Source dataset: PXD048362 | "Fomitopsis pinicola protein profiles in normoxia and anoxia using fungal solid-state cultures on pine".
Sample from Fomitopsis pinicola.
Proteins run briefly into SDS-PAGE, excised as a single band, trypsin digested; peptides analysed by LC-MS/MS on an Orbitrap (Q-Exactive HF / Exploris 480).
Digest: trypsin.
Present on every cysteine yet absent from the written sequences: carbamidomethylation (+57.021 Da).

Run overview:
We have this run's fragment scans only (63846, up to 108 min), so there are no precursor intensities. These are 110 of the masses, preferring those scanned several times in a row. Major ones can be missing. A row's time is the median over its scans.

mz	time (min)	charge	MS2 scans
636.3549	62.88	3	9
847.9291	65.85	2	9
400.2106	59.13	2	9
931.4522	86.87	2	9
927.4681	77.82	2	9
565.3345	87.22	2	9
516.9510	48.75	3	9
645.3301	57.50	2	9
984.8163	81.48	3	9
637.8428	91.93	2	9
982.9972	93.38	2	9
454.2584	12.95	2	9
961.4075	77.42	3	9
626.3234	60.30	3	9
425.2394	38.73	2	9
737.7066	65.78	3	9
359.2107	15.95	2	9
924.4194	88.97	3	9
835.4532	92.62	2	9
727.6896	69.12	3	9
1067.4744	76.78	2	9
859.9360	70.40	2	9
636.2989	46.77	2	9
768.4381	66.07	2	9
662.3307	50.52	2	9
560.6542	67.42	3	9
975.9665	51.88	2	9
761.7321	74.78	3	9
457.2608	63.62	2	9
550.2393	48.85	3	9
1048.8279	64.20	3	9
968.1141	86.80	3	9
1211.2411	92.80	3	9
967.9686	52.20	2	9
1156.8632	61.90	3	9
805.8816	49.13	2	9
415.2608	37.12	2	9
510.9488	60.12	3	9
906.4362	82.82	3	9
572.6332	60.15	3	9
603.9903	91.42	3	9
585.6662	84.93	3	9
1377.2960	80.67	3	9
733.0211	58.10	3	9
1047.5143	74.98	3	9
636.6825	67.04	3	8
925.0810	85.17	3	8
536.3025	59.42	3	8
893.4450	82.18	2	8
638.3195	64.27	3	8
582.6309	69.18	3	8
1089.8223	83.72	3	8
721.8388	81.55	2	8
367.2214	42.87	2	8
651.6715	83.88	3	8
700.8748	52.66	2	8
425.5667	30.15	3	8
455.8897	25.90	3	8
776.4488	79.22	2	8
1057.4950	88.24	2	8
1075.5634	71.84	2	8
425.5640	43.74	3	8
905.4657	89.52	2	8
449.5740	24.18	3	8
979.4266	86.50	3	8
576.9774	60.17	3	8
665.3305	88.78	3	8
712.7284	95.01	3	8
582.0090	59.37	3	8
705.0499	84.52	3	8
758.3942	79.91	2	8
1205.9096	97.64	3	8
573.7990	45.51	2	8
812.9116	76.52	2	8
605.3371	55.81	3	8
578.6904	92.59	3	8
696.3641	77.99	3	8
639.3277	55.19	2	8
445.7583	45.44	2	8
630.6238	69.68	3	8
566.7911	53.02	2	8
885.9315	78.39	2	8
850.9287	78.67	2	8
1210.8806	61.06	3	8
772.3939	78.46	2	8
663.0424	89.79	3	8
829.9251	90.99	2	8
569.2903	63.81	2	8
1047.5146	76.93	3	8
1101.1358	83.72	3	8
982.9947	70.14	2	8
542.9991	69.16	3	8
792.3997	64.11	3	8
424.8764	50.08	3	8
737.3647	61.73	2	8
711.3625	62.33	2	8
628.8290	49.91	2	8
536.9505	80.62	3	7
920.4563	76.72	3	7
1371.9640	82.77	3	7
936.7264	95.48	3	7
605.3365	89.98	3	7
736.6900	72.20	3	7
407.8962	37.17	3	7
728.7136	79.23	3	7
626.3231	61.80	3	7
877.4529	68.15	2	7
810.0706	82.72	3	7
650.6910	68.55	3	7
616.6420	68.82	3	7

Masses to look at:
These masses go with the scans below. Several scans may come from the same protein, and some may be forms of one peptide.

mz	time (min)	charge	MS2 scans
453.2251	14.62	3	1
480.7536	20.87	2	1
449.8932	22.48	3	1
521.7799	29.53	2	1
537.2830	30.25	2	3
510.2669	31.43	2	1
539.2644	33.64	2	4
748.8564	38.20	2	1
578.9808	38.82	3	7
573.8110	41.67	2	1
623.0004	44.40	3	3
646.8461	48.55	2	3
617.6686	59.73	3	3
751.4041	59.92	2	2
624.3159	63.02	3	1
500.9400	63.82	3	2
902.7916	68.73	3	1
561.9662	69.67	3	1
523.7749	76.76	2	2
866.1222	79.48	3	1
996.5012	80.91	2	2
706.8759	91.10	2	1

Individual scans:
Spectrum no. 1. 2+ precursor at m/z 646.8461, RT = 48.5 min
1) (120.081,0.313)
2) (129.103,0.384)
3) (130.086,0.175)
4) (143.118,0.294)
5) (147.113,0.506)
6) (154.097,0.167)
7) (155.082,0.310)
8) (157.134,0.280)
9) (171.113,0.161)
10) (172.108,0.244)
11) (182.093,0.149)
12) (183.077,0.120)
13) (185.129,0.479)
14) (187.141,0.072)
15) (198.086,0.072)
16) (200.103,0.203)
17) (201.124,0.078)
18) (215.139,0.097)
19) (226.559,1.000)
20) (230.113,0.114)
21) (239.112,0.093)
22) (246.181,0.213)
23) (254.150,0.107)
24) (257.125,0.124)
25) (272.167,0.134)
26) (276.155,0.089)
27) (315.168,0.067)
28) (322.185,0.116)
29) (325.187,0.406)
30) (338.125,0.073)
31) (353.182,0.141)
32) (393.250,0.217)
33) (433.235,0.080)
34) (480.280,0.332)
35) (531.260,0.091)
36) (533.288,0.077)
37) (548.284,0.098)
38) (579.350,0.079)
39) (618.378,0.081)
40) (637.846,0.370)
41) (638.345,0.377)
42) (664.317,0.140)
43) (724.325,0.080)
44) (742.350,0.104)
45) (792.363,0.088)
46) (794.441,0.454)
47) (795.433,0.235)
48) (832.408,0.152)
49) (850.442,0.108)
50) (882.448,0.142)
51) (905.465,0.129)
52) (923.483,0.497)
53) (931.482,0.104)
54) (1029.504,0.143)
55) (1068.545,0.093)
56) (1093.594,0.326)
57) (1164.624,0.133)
Call: QAGLESQVSFVK
Certainty: 0.99
Lower-ranked matches: nothing close
Annotation:
- imm. F, 120.081
- y1-H2O, 129.103
- y1-NH3, 130.086
- int. GL-CO, 143.118
- y1, 147.113
- int. GL, 171.113
- a2, 172.108
- b2-H2O, 182.093
- b2-NH3, 183.077
- b2, 200.103
- b3-H2O, 239.112
- y2, 246.181
- b3, 257.125
- int. SQV, 315.168
- b4-NH3, 353.182
- y3, 393.250
- y4, 480.280
- y5, 579.350
- parent-H2O++, 637.846
- parent-H2O++ isotope, 638.345
- y7, 794.441
- y8-H2O, 905.465
- y8, 923.483
- b10-H2O, 1029.504
- y10, 1093.594
- y11, 1164.624

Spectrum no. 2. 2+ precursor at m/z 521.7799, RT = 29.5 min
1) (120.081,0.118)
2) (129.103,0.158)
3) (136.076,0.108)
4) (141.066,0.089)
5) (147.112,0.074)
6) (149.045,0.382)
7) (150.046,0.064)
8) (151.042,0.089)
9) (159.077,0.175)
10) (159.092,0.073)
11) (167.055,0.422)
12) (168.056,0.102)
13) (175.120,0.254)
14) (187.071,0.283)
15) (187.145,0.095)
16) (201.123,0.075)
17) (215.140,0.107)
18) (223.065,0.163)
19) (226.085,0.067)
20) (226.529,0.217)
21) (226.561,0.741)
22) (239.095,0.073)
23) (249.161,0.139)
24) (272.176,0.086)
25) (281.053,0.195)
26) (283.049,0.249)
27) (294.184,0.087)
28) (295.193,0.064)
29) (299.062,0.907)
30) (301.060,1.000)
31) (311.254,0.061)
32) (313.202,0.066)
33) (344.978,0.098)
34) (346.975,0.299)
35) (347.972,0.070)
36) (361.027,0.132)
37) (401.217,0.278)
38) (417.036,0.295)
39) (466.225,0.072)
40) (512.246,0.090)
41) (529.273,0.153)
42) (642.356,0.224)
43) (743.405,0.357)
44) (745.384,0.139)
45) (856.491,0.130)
Call: GELTIQPER
Certainty: 0.99
Lower-ranked matches: nothing close
Annotation:
- a2, 159.077
- y1, 175.120
- b2, 187.071
- y3, 401.217
- y4-NH3, 512.246
- y4, 529.273
- b6, 642.356
- y6, 743.405
- y7, 856.491

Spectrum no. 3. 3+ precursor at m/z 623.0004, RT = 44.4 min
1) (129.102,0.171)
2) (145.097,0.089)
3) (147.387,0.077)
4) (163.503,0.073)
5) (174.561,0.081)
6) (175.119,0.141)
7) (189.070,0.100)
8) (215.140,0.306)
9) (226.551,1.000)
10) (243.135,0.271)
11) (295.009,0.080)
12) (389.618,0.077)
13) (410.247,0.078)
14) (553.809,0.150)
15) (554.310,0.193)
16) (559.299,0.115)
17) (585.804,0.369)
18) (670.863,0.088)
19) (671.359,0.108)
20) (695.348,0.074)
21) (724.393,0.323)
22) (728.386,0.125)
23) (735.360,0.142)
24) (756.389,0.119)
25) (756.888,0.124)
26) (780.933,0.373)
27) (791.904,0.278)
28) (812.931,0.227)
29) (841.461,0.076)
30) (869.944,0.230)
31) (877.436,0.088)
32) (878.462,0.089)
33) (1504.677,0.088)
Call: IELGNGIPEM(+15.99)RPIGQAR
Certainty: 0.90
Lower-ranked matches: nothing close
Annotation:
- y1, 175.119
- a2, 215.140
- b2, 243.135
- y10-CH4SO++, 553.809
- y10-CH4SO++ isotope, 554.310
- y10++, 585.804
- y12++, 670.863
- y12++ isotope, 671.359
- y14-CH4SO++, 724.393
- y14++, 756.389
- y14++ isotope, 756.888
- y15-CH4SO++, 780.933
- y15++, 812.931

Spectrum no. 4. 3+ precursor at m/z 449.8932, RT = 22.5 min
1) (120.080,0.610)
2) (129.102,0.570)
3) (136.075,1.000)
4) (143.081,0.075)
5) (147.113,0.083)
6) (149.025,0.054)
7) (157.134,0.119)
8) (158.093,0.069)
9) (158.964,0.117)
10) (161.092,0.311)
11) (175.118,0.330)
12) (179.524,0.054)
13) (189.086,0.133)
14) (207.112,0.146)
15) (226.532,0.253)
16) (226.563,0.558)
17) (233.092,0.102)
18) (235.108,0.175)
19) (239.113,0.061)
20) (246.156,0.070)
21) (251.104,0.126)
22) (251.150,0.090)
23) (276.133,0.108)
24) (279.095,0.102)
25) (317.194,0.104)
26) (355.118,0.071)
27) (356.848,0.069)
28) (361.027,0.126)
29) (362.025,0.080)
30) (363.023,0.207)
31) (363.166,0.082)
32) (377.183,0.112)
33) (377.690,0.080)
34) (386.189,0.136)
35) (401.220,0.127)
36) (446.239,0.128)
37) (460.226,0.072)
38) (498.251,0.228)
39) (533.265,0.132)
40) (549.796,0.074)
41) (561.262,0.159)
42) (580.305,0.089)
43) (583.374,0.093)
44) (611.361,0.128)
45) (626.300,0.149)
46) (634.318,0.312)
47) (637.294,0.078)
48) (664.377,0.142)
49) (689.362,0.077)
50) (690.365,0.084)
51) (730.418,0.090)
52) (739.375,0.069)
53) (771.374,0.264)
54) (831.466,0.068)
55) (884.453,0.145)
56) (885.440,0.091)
Call: TSFQLHTSEAAR
Certainty: 0.99
Lower-ranked matches: nothing close
Annotation:
- imm. F, 120.080
- y1-NH3, 158.093
- a2, 161.092
- y1, 175.118
- b2, 189.086
- y2, 246.156
- y3, 317.194
- int. SFQ, 363.166
- y7-H2O++, 377.183
- y7++, 386.189
- y4, 446.239
- y9-NH3++, 498.251
- y5, 533.265
- y10++, 580.305
- y6, 634.318
- y7, 771.374
- y8, 884.453

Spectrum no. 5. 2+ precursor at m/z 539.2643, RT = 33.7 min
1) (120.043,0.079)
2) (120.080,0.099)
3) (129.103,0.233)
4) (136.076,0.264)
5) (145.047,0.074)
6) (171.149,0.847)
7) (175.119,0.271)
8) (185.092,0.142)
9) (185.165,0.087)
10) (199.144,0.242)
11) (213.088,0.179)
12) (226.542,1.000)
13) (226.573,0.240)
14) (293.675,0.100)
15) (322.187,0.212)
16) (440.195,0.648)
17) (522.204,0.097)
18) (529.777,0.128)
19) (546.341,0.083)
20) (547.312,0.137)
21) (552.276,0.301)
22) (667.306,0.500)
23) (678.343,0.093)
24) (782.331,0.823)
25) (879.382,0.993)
Call: unidentified

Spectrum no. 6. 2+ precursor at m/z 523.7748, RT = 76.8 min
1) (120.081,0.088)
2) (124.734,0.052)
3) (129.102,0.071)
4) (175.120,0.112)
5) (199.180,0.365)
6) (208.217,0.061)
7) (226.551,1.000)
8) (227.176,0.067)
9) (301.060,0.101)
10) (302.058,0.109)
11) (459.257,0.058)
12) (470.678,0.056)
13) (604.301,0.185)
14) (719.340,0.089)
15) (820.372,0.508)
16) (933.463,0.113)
Call: LLTDGWWR
Certainty: 0.99
Lower-ranked matches: nothing close
Annotation:
- y1, 175.120
- a2, 199.180
- b2, 227.176
- y4, 604.301
- y5, 719.340
- y6, 820.372
- y7, 933.463

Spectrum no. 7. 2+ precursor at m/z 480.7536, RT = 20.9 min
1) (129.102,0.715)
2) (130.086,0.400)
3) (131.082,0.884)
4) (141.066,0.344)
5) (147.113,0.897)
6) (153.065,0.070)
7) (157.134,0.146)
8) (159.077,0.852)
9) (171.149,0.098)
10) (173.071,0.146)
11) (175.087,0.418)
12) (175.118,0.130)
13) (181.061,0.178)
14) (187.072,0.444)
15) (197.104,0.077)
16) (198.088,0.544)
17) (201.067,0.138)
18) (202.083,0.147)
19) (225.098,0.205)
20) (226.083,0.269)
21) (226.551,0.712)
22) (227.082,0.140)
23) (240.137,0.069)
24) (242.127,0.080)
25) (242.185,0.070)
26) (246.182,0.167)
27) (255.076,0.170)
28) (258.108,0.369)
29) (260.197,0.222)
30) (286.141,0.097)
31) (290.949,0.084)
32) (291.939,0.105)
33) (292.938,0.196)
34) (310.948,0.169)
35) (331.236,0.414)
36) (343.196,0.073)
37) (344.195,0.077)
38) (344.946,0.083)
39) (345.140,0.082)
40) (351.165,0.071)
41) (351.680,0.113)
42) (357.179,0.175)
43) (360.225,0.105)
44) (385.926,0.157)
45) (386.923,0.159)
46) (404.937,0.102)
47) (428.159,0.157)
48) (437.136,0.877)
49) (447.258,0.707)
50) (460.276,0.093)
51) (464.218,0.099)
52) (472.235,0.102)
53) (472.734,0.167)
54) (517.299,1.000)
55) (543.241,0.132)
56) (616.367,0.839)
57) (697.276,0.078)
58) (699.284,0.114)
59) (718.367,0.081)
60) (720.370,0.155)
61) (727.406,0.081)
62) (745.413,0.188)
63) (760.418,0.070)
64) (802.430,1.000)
Call: GTGEVGEALK
Certainty: 0.99
Lower-ranked matches: nothing close
Annotation:
- y1-H2O, 129.102
- y1-NH3, 130.086
- a2, 131.082
- b2-H2O, 141.066
- y1, 147.113
- b2, 159.077
- int. GE, 187.072
- b3-H2O, 198.088
- y2-H2O, 242.185
- int. GEA, 258.108
- y2, 260.197
- int. GEV, 286.141
- y3, 331.236
- b4, 345.140
- int. VGEA, 357.179
- y4, 460.276
- parent-NH3++, 472.235
- y5, 517.299
- y6, 616.367
- y7-H2O, 727.406
- y7, 745.413
- y8, 802.430

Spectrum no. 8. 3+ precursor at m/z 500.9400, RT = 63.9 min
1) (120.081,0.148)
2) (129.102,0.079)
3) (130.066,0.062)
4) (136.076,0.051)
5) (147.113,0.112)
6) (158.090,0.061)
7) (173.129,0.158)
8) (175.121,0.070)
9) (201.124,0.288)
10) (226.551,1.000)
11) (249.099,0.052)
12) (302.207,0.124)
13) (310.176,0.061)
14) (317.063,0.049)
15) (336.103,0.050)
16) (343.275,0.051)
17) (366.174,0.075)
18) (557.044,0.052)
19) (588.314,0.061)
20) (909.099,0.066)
Call: no reliable match

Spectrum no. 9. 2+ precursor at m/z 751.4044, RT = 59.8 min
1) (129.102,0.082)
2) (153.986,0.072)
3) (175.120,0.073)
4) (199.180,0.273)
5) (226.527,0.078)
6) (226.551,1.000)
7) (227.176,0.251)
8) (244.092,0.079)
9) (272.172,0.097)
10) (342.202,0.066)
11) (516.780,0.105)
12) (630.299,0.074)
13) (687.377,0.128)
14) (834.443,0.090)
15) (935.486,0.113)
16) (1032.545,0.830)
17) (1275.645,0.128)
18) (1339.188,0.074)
Call: ILDQPTFSSIQPR
Certainty: 0.99
Lower-ranked matches: nothing close
Annotation:
- y1, 175.120
- a2, 199.180
- b2, 227.176
- int. DQ, 244.092
- y2, 272.172
- b3, 342.202
- y9++, 516.780
- y6, 687.377
- y7, 834.443
- y8, 935.486
- y9, 1032.545
- y11, 1275.645

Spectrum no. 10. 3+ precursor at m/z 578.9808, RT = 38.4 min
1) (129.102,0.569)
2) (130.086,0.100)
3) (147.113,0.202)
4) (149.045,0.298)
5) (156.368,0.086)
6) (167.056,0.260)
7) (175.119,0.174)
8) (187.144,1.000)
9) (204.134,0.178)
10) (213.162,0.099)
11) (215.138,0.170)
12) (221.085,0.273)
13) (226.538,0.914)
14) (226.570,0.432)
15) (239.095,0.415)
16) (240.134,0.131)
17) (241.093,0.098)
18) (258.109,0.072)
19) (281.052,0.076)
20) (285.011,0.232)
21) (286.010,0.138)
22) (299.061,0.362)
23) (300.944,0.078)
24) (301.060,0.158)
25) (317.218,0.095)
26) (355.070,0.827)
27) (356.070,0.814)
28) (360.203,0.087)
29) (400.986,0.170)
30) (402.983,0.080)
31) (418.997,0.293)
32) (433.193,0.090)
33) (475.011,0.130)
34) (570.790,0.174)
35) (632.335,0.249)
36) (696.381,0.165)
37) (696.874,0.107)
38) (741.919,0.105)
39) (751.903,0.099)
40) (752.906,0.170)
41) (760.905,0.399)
Call: not identified

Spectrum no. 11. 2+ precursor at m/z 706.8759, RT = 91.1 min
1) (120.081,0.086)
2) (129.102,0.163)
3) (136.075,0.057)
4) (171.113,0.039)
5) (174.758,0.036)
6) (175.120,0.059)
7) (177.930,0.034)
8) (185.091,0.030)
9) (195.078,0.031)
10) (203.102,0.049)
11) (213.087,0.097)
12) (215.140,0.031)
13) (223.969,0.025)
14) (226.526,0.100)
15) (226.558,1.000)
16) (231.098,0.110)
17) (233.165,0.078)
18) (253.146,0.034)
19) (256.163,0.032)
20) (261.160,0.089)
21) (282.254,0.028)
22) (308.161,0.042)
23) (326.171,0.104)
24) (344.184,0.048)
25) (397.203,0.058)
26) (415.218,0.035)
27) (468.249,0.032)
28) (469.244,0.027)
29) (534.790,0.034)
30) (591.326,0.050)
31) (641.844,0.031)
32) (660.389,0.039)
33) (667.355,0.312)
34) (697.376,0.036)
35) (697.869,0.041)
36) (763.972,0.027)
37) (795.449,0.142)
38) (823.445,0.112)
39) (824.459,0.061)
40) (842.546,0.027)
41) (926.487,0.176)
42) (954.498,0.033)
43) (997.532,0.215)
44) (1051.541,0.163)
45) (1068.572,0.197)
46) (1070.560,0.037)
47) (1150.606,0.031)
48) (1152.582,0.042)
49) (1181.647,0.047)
Call: LFTPMYLVICR
Certainty: 0.99
Lower-ranked matches: nothing close
Annotation:
- imm. F, 120.081
- imm. Y, 136.075
- y1, 175.120
- a2, 233.165
- b2, 261.160
- y7-NH3++, 469.244
- y5, 660.389
- parent-H2O++, 697.869
- y6, 823.445
- y7, 954.498
- y8, 1051.541
- y9, 1152.582

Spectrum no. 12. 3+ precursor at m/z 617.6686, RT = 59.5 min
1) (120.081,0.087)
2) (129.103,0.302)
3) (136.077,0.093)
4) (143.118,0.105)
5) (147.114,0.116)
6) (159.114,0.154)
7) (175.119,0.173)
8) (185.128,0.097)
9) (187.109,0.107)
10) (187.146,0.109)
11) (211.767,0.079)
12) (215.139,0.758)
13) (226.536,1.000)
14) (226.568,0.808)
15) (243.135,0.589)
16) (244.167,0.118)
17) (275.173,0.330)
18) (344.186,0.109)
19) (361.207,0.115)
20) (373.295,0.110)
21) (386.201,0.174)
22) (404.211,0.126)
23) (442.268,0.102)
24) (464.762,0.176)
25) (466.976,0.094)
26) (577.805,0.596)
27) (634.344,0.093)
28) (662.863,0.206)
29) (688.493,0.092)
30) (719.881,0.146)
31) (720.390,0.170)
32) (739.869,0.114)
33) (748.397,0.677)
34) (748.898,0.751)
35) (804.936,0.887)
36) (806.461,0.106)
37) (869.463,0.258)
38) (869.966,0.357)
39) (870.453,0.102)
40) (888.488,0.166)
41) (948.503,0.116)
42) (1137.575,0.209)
Relative to scan 3, the neutral mass is about 16.00 Da lighter. The peaks in common include scan 3's b2 and y1. Moved by the same mass, divided by the ion's charge: that scan's y10++ to 577.805, y12++ to 662.863, y14++ to 748.397, y15++ to 804.936.
Call: IELGNGIPEMRPIGQAR
Certainty: 0.99
Lower-ranked matches: nothing close
Annotation:
- y1, 175.119
- a2, 215.139
- b2, 243.135
- y8++, 464.762
- y10++, 577.805
- y11++, 634.344
- y12++, 662.863
- y13++, 719.881
- y14++, 748.397
- y14++ isotope, 748.898
- y15++, 804.936
- y16++, 869.463
- y16++ isotope, 869.966
- y10-NH3, 1137.575

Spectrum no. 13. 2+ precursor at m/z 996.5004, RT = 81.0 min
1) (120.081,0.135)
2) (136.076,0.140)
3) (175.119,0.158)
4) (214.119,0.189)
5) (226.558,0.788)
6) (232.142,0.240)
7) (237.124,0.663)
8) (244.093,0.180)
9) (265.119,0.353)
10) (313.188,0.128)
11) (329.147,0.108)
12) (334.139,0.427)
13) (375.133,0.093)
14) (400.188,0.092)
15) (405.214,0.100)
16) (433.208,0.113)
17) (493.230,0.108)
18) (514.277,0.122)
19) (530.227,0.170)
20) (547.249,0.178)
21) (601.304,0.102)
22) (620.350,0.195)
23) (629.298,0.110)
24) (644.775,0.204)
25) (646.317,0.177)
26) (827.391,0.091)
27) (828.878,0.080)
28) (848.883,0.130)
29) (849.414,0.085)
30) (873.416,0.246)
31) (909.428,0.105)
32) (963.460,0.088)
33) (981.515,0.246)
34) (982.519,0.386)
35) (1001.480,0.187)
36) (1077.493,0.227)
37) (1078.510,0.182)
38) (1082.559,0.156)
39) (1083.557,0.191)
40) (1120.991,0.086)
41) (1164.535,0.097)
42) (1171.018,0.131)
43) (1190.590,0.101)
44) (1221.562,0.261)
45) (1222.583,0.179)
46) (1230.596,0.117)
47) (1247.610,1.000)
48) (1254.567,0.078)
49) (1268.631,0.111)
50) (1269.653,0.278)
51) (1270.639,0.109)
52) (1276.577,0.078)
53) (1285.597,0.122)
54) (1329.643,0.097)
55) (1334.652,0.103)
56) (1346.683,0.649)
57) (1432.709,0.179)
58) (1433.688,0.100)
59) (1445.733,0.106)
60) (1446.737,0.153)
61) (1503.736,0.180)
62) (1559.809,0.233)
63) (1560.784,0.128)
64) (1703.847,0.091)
Call: FADVNVVGLNNNDFQIGR
Certainty: 0.99
Lower-ranked matches: nothing close
Annotation:
- imm. F, 120.081
- y1, 175.119
- y2, 232.142
- int. VNV, 313.188
- int. DVN, 329.147
- b3, 334.139
- a4, 405.214
- b4, 433.208
- b5-NH3, 530.227
- b5, 547.249
- y5, 620.350
- b6-NH3, 629.298
- b6, 646.317
- y7, 849.414
- y8, 963.460
- y9, 1077.493
- y10, 1190.590
- y11-NH3, 1230.596
- y11, 1247.610
- y12-NH3, 1329.643
- y12, 1346.683
- y13, 1445.733
- y13 isotope, 1446.737
- y14, 1559.809
Probable co-eluting peptide: ENMLAYWTPEVANQPAR, 2+, precursor 995.48. Ions: b2 244.093, b3 375.133, y9 981.515, y10 1082.559, y11 1268.631

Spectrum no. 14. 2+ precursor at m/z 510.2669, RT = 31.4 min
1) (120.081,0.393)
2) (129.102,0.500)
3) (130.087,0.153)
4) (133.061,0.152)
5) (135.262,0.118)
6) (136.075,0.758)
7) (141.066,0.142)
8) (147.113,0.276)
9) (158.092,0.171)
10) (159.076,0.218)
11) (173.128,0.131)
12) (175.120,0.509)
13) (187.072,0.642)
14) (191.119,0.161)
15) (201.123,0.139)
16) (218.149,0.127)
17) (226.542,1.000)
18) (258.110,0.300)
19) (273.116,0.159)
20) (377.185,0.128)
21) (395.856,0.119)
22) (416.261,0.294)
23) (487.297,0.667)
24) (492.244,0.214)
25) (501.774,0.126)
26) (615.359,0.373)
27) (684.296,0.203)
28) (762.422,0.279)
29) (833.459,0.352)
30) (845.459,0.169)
Call: GEAFQAGLAR
Certainty: 0.99
Lower-ranked matches: nothing close
Annotation:
- imm. F, 120.081
- y1-NH3, 158.092
- a2, 159.076
- y1, 175.120
- b2, 187.072
- b3, 258.110
- y4, 416.261
- y5, 487.297
- y6, 615.359
- y7, 762.422
- y8, 833.459

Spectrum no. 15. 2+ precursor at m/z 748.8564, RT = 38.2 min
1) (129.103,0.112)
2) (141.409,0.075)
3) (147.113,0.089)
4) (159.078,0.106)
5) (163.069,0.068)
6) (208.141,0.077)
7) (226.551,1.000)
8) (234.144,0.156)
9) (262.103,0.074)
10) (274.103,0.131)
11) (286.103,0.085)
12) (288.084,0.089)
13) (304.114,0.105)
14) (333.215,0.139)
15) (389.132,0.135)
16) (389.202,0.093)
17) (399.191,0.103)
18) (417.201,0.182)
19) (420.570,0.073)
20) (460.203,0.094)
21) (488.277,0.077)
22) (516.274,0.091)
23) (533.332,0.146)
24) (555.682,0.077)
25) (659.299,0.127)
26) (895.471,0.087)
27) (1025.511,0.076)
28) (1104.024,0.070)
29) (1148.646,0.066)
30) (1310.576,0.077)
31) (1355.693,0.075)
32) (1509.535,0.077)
Call: none found

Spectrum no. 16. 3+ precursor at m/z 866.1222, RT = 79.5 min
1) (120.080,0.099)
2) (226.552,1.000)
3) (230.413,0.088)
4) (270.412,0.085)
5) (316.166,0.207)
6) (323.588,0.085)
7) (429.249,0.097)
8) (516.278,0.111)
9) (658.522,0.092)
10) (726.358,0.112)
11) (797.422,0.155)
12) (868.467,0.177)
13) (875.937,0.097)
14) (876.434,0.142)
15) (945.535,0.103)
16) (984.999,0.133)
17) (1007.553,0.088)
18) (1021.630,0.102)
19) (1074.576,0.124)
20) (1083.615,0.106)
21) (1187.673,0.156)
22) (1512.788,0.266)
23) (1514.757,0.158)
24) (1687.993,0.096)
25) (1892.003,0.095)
Call: ISPFAIAQQQPGEFTIASIAHQNK
Certainty: 0.60
Lower-ranked matches: nothing close
Annotation:
- imm. F, 120.080
- int. PFA, 316.166
- int. PFAI, 429.249
- b5, 516.278
- y7, 797.422
- y8, 868.467
- y16-H2O++, 875.937
- y16-NH3++, 876.434
- y14, 1512.788
- b14, 1514.757

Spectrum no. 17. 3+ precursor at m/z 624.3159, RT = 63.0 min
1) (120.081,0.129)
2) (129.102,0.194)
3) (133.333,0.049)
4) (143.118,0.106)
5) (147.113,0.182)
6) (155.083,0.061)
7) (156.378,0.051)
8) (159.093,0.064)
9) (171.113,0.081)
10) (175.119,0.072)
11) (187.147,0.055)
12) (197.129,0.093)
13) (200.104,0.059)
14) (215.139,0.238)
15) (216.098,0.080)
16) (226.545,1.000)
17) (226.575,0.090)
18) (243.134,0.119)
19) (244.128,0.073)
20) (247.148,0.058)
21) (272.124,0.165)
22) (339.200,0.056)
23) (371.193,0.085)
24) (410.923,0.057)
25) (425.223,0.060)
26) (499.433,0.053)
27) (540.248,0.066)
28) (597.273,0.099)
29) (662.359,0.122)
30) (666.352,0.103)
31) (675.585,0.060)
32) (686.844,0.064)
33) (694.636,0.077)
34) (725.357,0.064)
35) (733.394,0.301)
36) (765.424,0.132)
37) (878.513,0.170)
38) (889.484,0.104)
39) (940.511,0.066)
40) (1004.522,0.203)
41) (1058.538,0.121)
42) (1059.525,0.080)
Compared with scan 1, this peptide measures about 578.25 Da heavier. Shared peaks include that scan's b2 and y1. Shifted by that mass: that scan's y4 to 1058.538 (y9 here).
Call: QAGLESQVSFVKGDFMK
Certainty: 0.99
Lower-ranked matches: nothing close
Annotation:
- imm. F, 120.081
- y1-H2O, 129.102
- y1, 147.113
- b2, 200.104
- y3, 425.223
- y4, 540.248
- y5, 597.273
- b13++, 666.352
- y12++, 686.844
- y6, 725.357
- y9, 1058.538

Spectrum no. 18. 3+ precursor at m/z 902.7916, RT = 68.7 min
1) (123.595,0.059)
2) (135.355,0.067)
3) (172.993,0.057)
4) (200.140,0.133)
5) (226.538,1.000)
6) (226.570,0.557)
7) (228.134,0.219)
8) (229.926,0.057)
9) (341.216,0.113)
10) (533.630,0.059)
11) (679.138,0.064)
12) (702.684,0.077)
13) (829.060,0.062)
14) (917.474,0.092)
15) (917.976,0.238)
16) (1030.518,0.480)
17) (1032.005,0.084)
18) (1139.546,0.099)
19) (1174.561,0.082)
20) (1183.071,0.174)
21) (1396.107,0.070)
Call: NLISSMPEPSTAAPTTITNATEFRR via the M+1 peak
Certainty: 0.60
Lower-ranked matches: nothing close
Annotation:
- a2, 200.140
- b2, 228.134
- b3, 341.216
- y17++, 917.474
- y17++ isotope, 917.976
- y19++, 1030.518
- y21++, 1139.546
- y22-NH3++, 1174.561
- y22++, 1183.071

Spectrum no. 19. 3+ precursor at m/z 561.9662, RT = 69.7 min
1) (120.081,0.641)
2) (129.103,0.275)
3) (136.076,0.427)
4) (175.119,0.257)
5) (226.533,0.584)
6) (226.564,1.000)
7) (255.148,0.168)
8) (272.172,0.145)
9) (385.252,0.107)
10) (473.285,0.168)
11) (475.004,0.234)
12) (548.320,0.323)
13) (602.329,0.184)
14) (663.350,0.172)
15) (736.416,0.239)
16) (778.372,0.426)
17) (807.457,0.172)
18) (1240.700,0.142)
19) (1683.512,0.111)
Call: PVHVVFGAVDDYIPR
Certainty: 0.99
Lower-ranked matches: nothing close
Annotation:
- imm. F, 120.081
- imm. Y, 136.076
- y1, 175.119
- y2-NH3, 255.148
- y2, 272.172
- y3, 385.252
- y4, 548.320
- y5, 663.350
- b7, 736.416
- y6, 778.372
- b8, 807.457

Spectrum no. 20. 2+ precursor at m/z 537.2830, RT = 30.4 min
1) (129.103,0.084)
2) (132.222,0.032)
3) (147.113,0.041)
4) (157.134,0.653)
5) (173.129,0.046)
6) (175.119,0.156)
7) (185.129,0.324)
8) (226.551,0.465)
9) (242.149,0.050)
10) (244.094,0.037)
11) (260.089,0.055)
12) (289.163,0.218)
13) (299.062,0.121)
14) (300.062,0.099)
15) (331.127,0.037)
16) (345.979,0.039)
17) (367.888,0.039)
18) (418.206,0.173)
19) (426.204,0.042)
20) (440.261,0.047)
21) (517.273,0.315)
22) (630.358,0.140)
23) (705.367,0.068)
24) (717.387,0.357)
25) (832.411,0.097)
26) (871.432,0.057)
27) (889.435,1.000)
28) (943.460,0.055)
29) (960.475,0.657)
Call: IAGDSLVEGGR
Certainty: 0.99
Lower-ranked matches: nothing close
Annotation:
- a2, 157.134
- y1, 175.119
- b2, 185.129
- b3, 242.149
- int. AGD, 244.094
- int. GDS, 260.089
- y3, 289.163
- int. AGDS, 331.127
- y4, 418.206
- b5-H2O, 426.204
- y5, 517.273
- y6, 630.358
- y7, 717.387
- y8, 832.411
- y9-H2O, 871.432
- y9, 889.435
- y10-NH3, 943.460
- y10, 960.475

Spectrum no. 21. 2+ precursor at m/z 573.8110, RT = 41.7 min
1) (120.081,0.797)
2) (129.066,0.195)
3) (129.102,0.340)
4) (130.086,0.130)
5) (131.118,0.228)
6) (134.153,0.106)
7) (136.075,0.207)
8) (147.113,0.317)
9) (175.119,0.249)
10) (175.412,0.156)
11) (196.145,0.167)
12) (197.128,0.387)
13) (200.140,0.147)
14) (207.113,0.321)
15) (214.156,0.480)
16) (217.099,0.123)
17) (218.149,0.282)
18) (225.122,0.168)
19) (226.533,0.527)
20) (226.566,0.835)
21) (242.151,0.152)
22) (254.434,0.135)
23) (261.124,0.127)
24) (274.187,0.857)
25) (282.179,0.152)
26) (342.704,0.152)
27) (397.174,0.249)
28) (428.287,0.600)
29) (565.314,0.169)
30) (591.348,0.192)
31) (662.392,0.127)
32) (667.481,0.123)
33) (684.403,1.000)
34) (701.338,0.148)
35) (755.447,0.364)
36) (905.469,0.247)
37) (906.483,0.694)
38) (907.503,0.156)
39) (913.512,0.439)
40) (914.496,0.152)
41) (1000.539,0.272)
Call: QIGDAAYPLAK
Certainty: 0.99
Lower-ranked matches: nothing close
Annotation:
- y1-H2O, 129.102
- y1-NH3, 130.086
- imm. Y, 136.075
- y1, 147.113
- y2-H2O, 200.140
- a2, 214.156
- y2, 218.149
- b2-NH3, 225.122
- b2, 242.151
- int. PLA, 282.179
- b4-NH3, 397.174
- y4, 428.287
- y5, 591.348
- y6, 662.392
- b7-H2O, 701.338
- y9, 905.469
- y10-H2O, 1000.539

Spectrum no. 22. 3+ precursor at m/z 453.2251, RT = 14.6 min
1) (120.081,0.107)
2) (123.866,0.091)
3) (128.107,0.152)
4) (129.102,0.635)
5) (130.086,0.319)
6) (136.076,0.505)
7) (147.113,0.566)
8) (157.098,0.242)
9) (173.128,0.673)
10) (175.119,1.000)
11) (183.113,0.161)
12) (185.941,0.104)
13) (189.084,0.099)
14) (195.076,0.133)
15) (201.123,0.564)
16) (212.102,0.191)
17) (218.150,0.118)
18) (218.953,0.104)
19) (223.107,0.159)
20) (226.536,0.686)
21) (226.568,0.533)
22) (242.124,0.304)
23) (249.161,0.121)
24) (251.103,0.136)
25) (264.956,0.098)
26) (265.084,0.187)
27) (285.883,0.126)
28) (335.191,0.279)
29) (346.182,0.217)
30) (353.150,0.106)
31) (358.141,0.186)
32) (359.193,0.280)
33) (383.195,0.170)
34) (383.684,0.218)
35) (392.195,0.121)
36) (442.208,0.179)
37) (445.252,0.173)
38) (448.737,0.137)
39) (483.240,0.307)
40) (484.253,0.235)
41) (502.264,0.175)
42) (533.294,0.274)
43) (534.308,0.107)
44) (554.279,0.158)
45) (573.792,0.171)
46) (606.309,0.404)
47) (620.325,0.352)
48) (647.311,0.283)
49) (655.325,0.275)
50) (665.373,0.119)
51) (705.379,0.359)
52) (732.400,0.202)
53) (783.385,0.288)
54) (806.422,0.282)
Call: NPSYIQTAHGNR
Certainty: 0.99
Lower-ranked matches: nothing close
Annotation:
- imm. Y, 136.076
- y1, 175.119
- b2-NH3, 195.076
- b2, 212.102
- y4++, 242.124
- y3, 346.182
- y7-NH3++, 383.684
- y7++, 392.195
- y8++, 448.737
- y4, 483.240
- y5, 554.279
- y6, 655.325
- y7, 783.385

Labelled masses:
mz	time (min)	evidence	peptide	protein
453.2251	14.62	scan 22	NPSYIQTAHGNR	Delta(24(24(1)))-sterol reductase (S8E115)
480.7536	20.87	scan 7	GTGEVGEALK	SAM-dependent methyltransferase Erg6/SMT-type domain-containing protein (S8FQH6)
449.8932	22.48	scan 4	TSFQLHTSEAAR	Ig-like domain-containing protein (S8EEC8)
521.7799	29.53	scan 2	GELTIQPER	Ig-like domain-containing protein (S8EEC8)
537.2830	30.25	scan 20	IAGDSLVEGGR	SAM-dependent methyltransferase Erg6/SMT-type domain-containing protein (S8FQH6)
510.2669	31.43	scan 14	GEAFQAGLAR	SAM-dependent methyltransferase Erg6/SMT-type domain-containing protein (S8FQH6)
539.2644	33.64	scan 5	not assigned	-
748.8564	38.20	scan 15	not assigned	-
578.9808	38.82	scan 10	not assigned	-
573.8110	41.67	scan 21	QIGDAAYPLAK	Ig-like domain-containing protein (S8EEC8)
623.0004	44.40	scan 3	IELGNGIPEM(+15.99)RPIGQAR	SAM-dependent methyltransferase Erg6/SMT-type domain-containing protein (S8FQH6)
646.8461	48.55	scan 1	QAGLESQVSFVK	SAM-dependent methyltransferase Erg6/SMT-type domain-containing protein (S8FQH6)
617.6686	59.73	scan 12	IELGNGIPEMRPIGQAR	SAM-dependent methyltransferase Erg6/SMT-type domain-containing protein (S8FQH6)
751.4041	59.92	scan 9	ILDQPTFSSIQPR	Ig-like domain-containing protein (S8EEC8)
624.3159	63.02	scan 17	QAGLESQVSFVKGDFMK	SAM-dependent methyltransferase Erg6/SMT-type domain-containing protein (S8FQH6)
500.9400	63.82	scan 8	not assigned	-
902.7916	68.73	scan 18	NLISSMPEPSTAAPTTITNATEFRR via the M+1 peak (uncertain)	MSP domain-containing protein (S8EIR8), if the peptide is right
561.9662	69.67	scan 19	PVHVVFGAVDDYIPR	AB hydrolase-1 domain-containing protein (S8F3A6)
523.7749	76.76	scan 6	LLTDGWWR	Delta(24(24(1)))-sterol reductase (S8E115)
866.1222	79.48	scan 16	ISPFAIAQQQPGEFTIASIAHQNK (uncertain)	Ig-like domain-containing protein (S8EEC8), if the peptide is right
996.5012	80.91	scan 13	FADVNVVGLNNNDFQIGR	SAM-dependent methyltransferase Erg6/SMT-type domain-containing protein (S8FQH6)
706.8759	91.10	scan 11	LFTPMYLVICR	SAM-dependent methyltransferase Erg6/SMT-type domain-containing protein (S8FQH6)

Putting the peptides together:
- Scans 1, 3, 7, 11, 12, 13, 14, 17 and 20: 8 peptides of SAM-dependent methyltransferase Erg6/SMT-type domain-containing protein (FOMPIDRAFT_1023699, S8FQH6, Fomitopsis schrenkii). These scans cover residues 70-79, 113-130, 137-153, 220-236, 308-328 and 331-341 of its 346 residues.
- Scans 2, 4, 9 and 21: 4 peptides of Ig-like domain-containing protein (FOMPIDRAFT_1120276, S8EEC8, Fomitopsis schrenkii). These scans cover residues 655-663, 961-985 and 992-1002 of its 1318 residues. Scan 16 may belong here too.
- Scans 6 and 22: 2 peptides of Delta(24(24(1)))-sterol reductase (FOMPIDRAFT_1024448, S8E115, Fomitopsis schrenkii). These scans cover residues 386-405 of its 479 residues.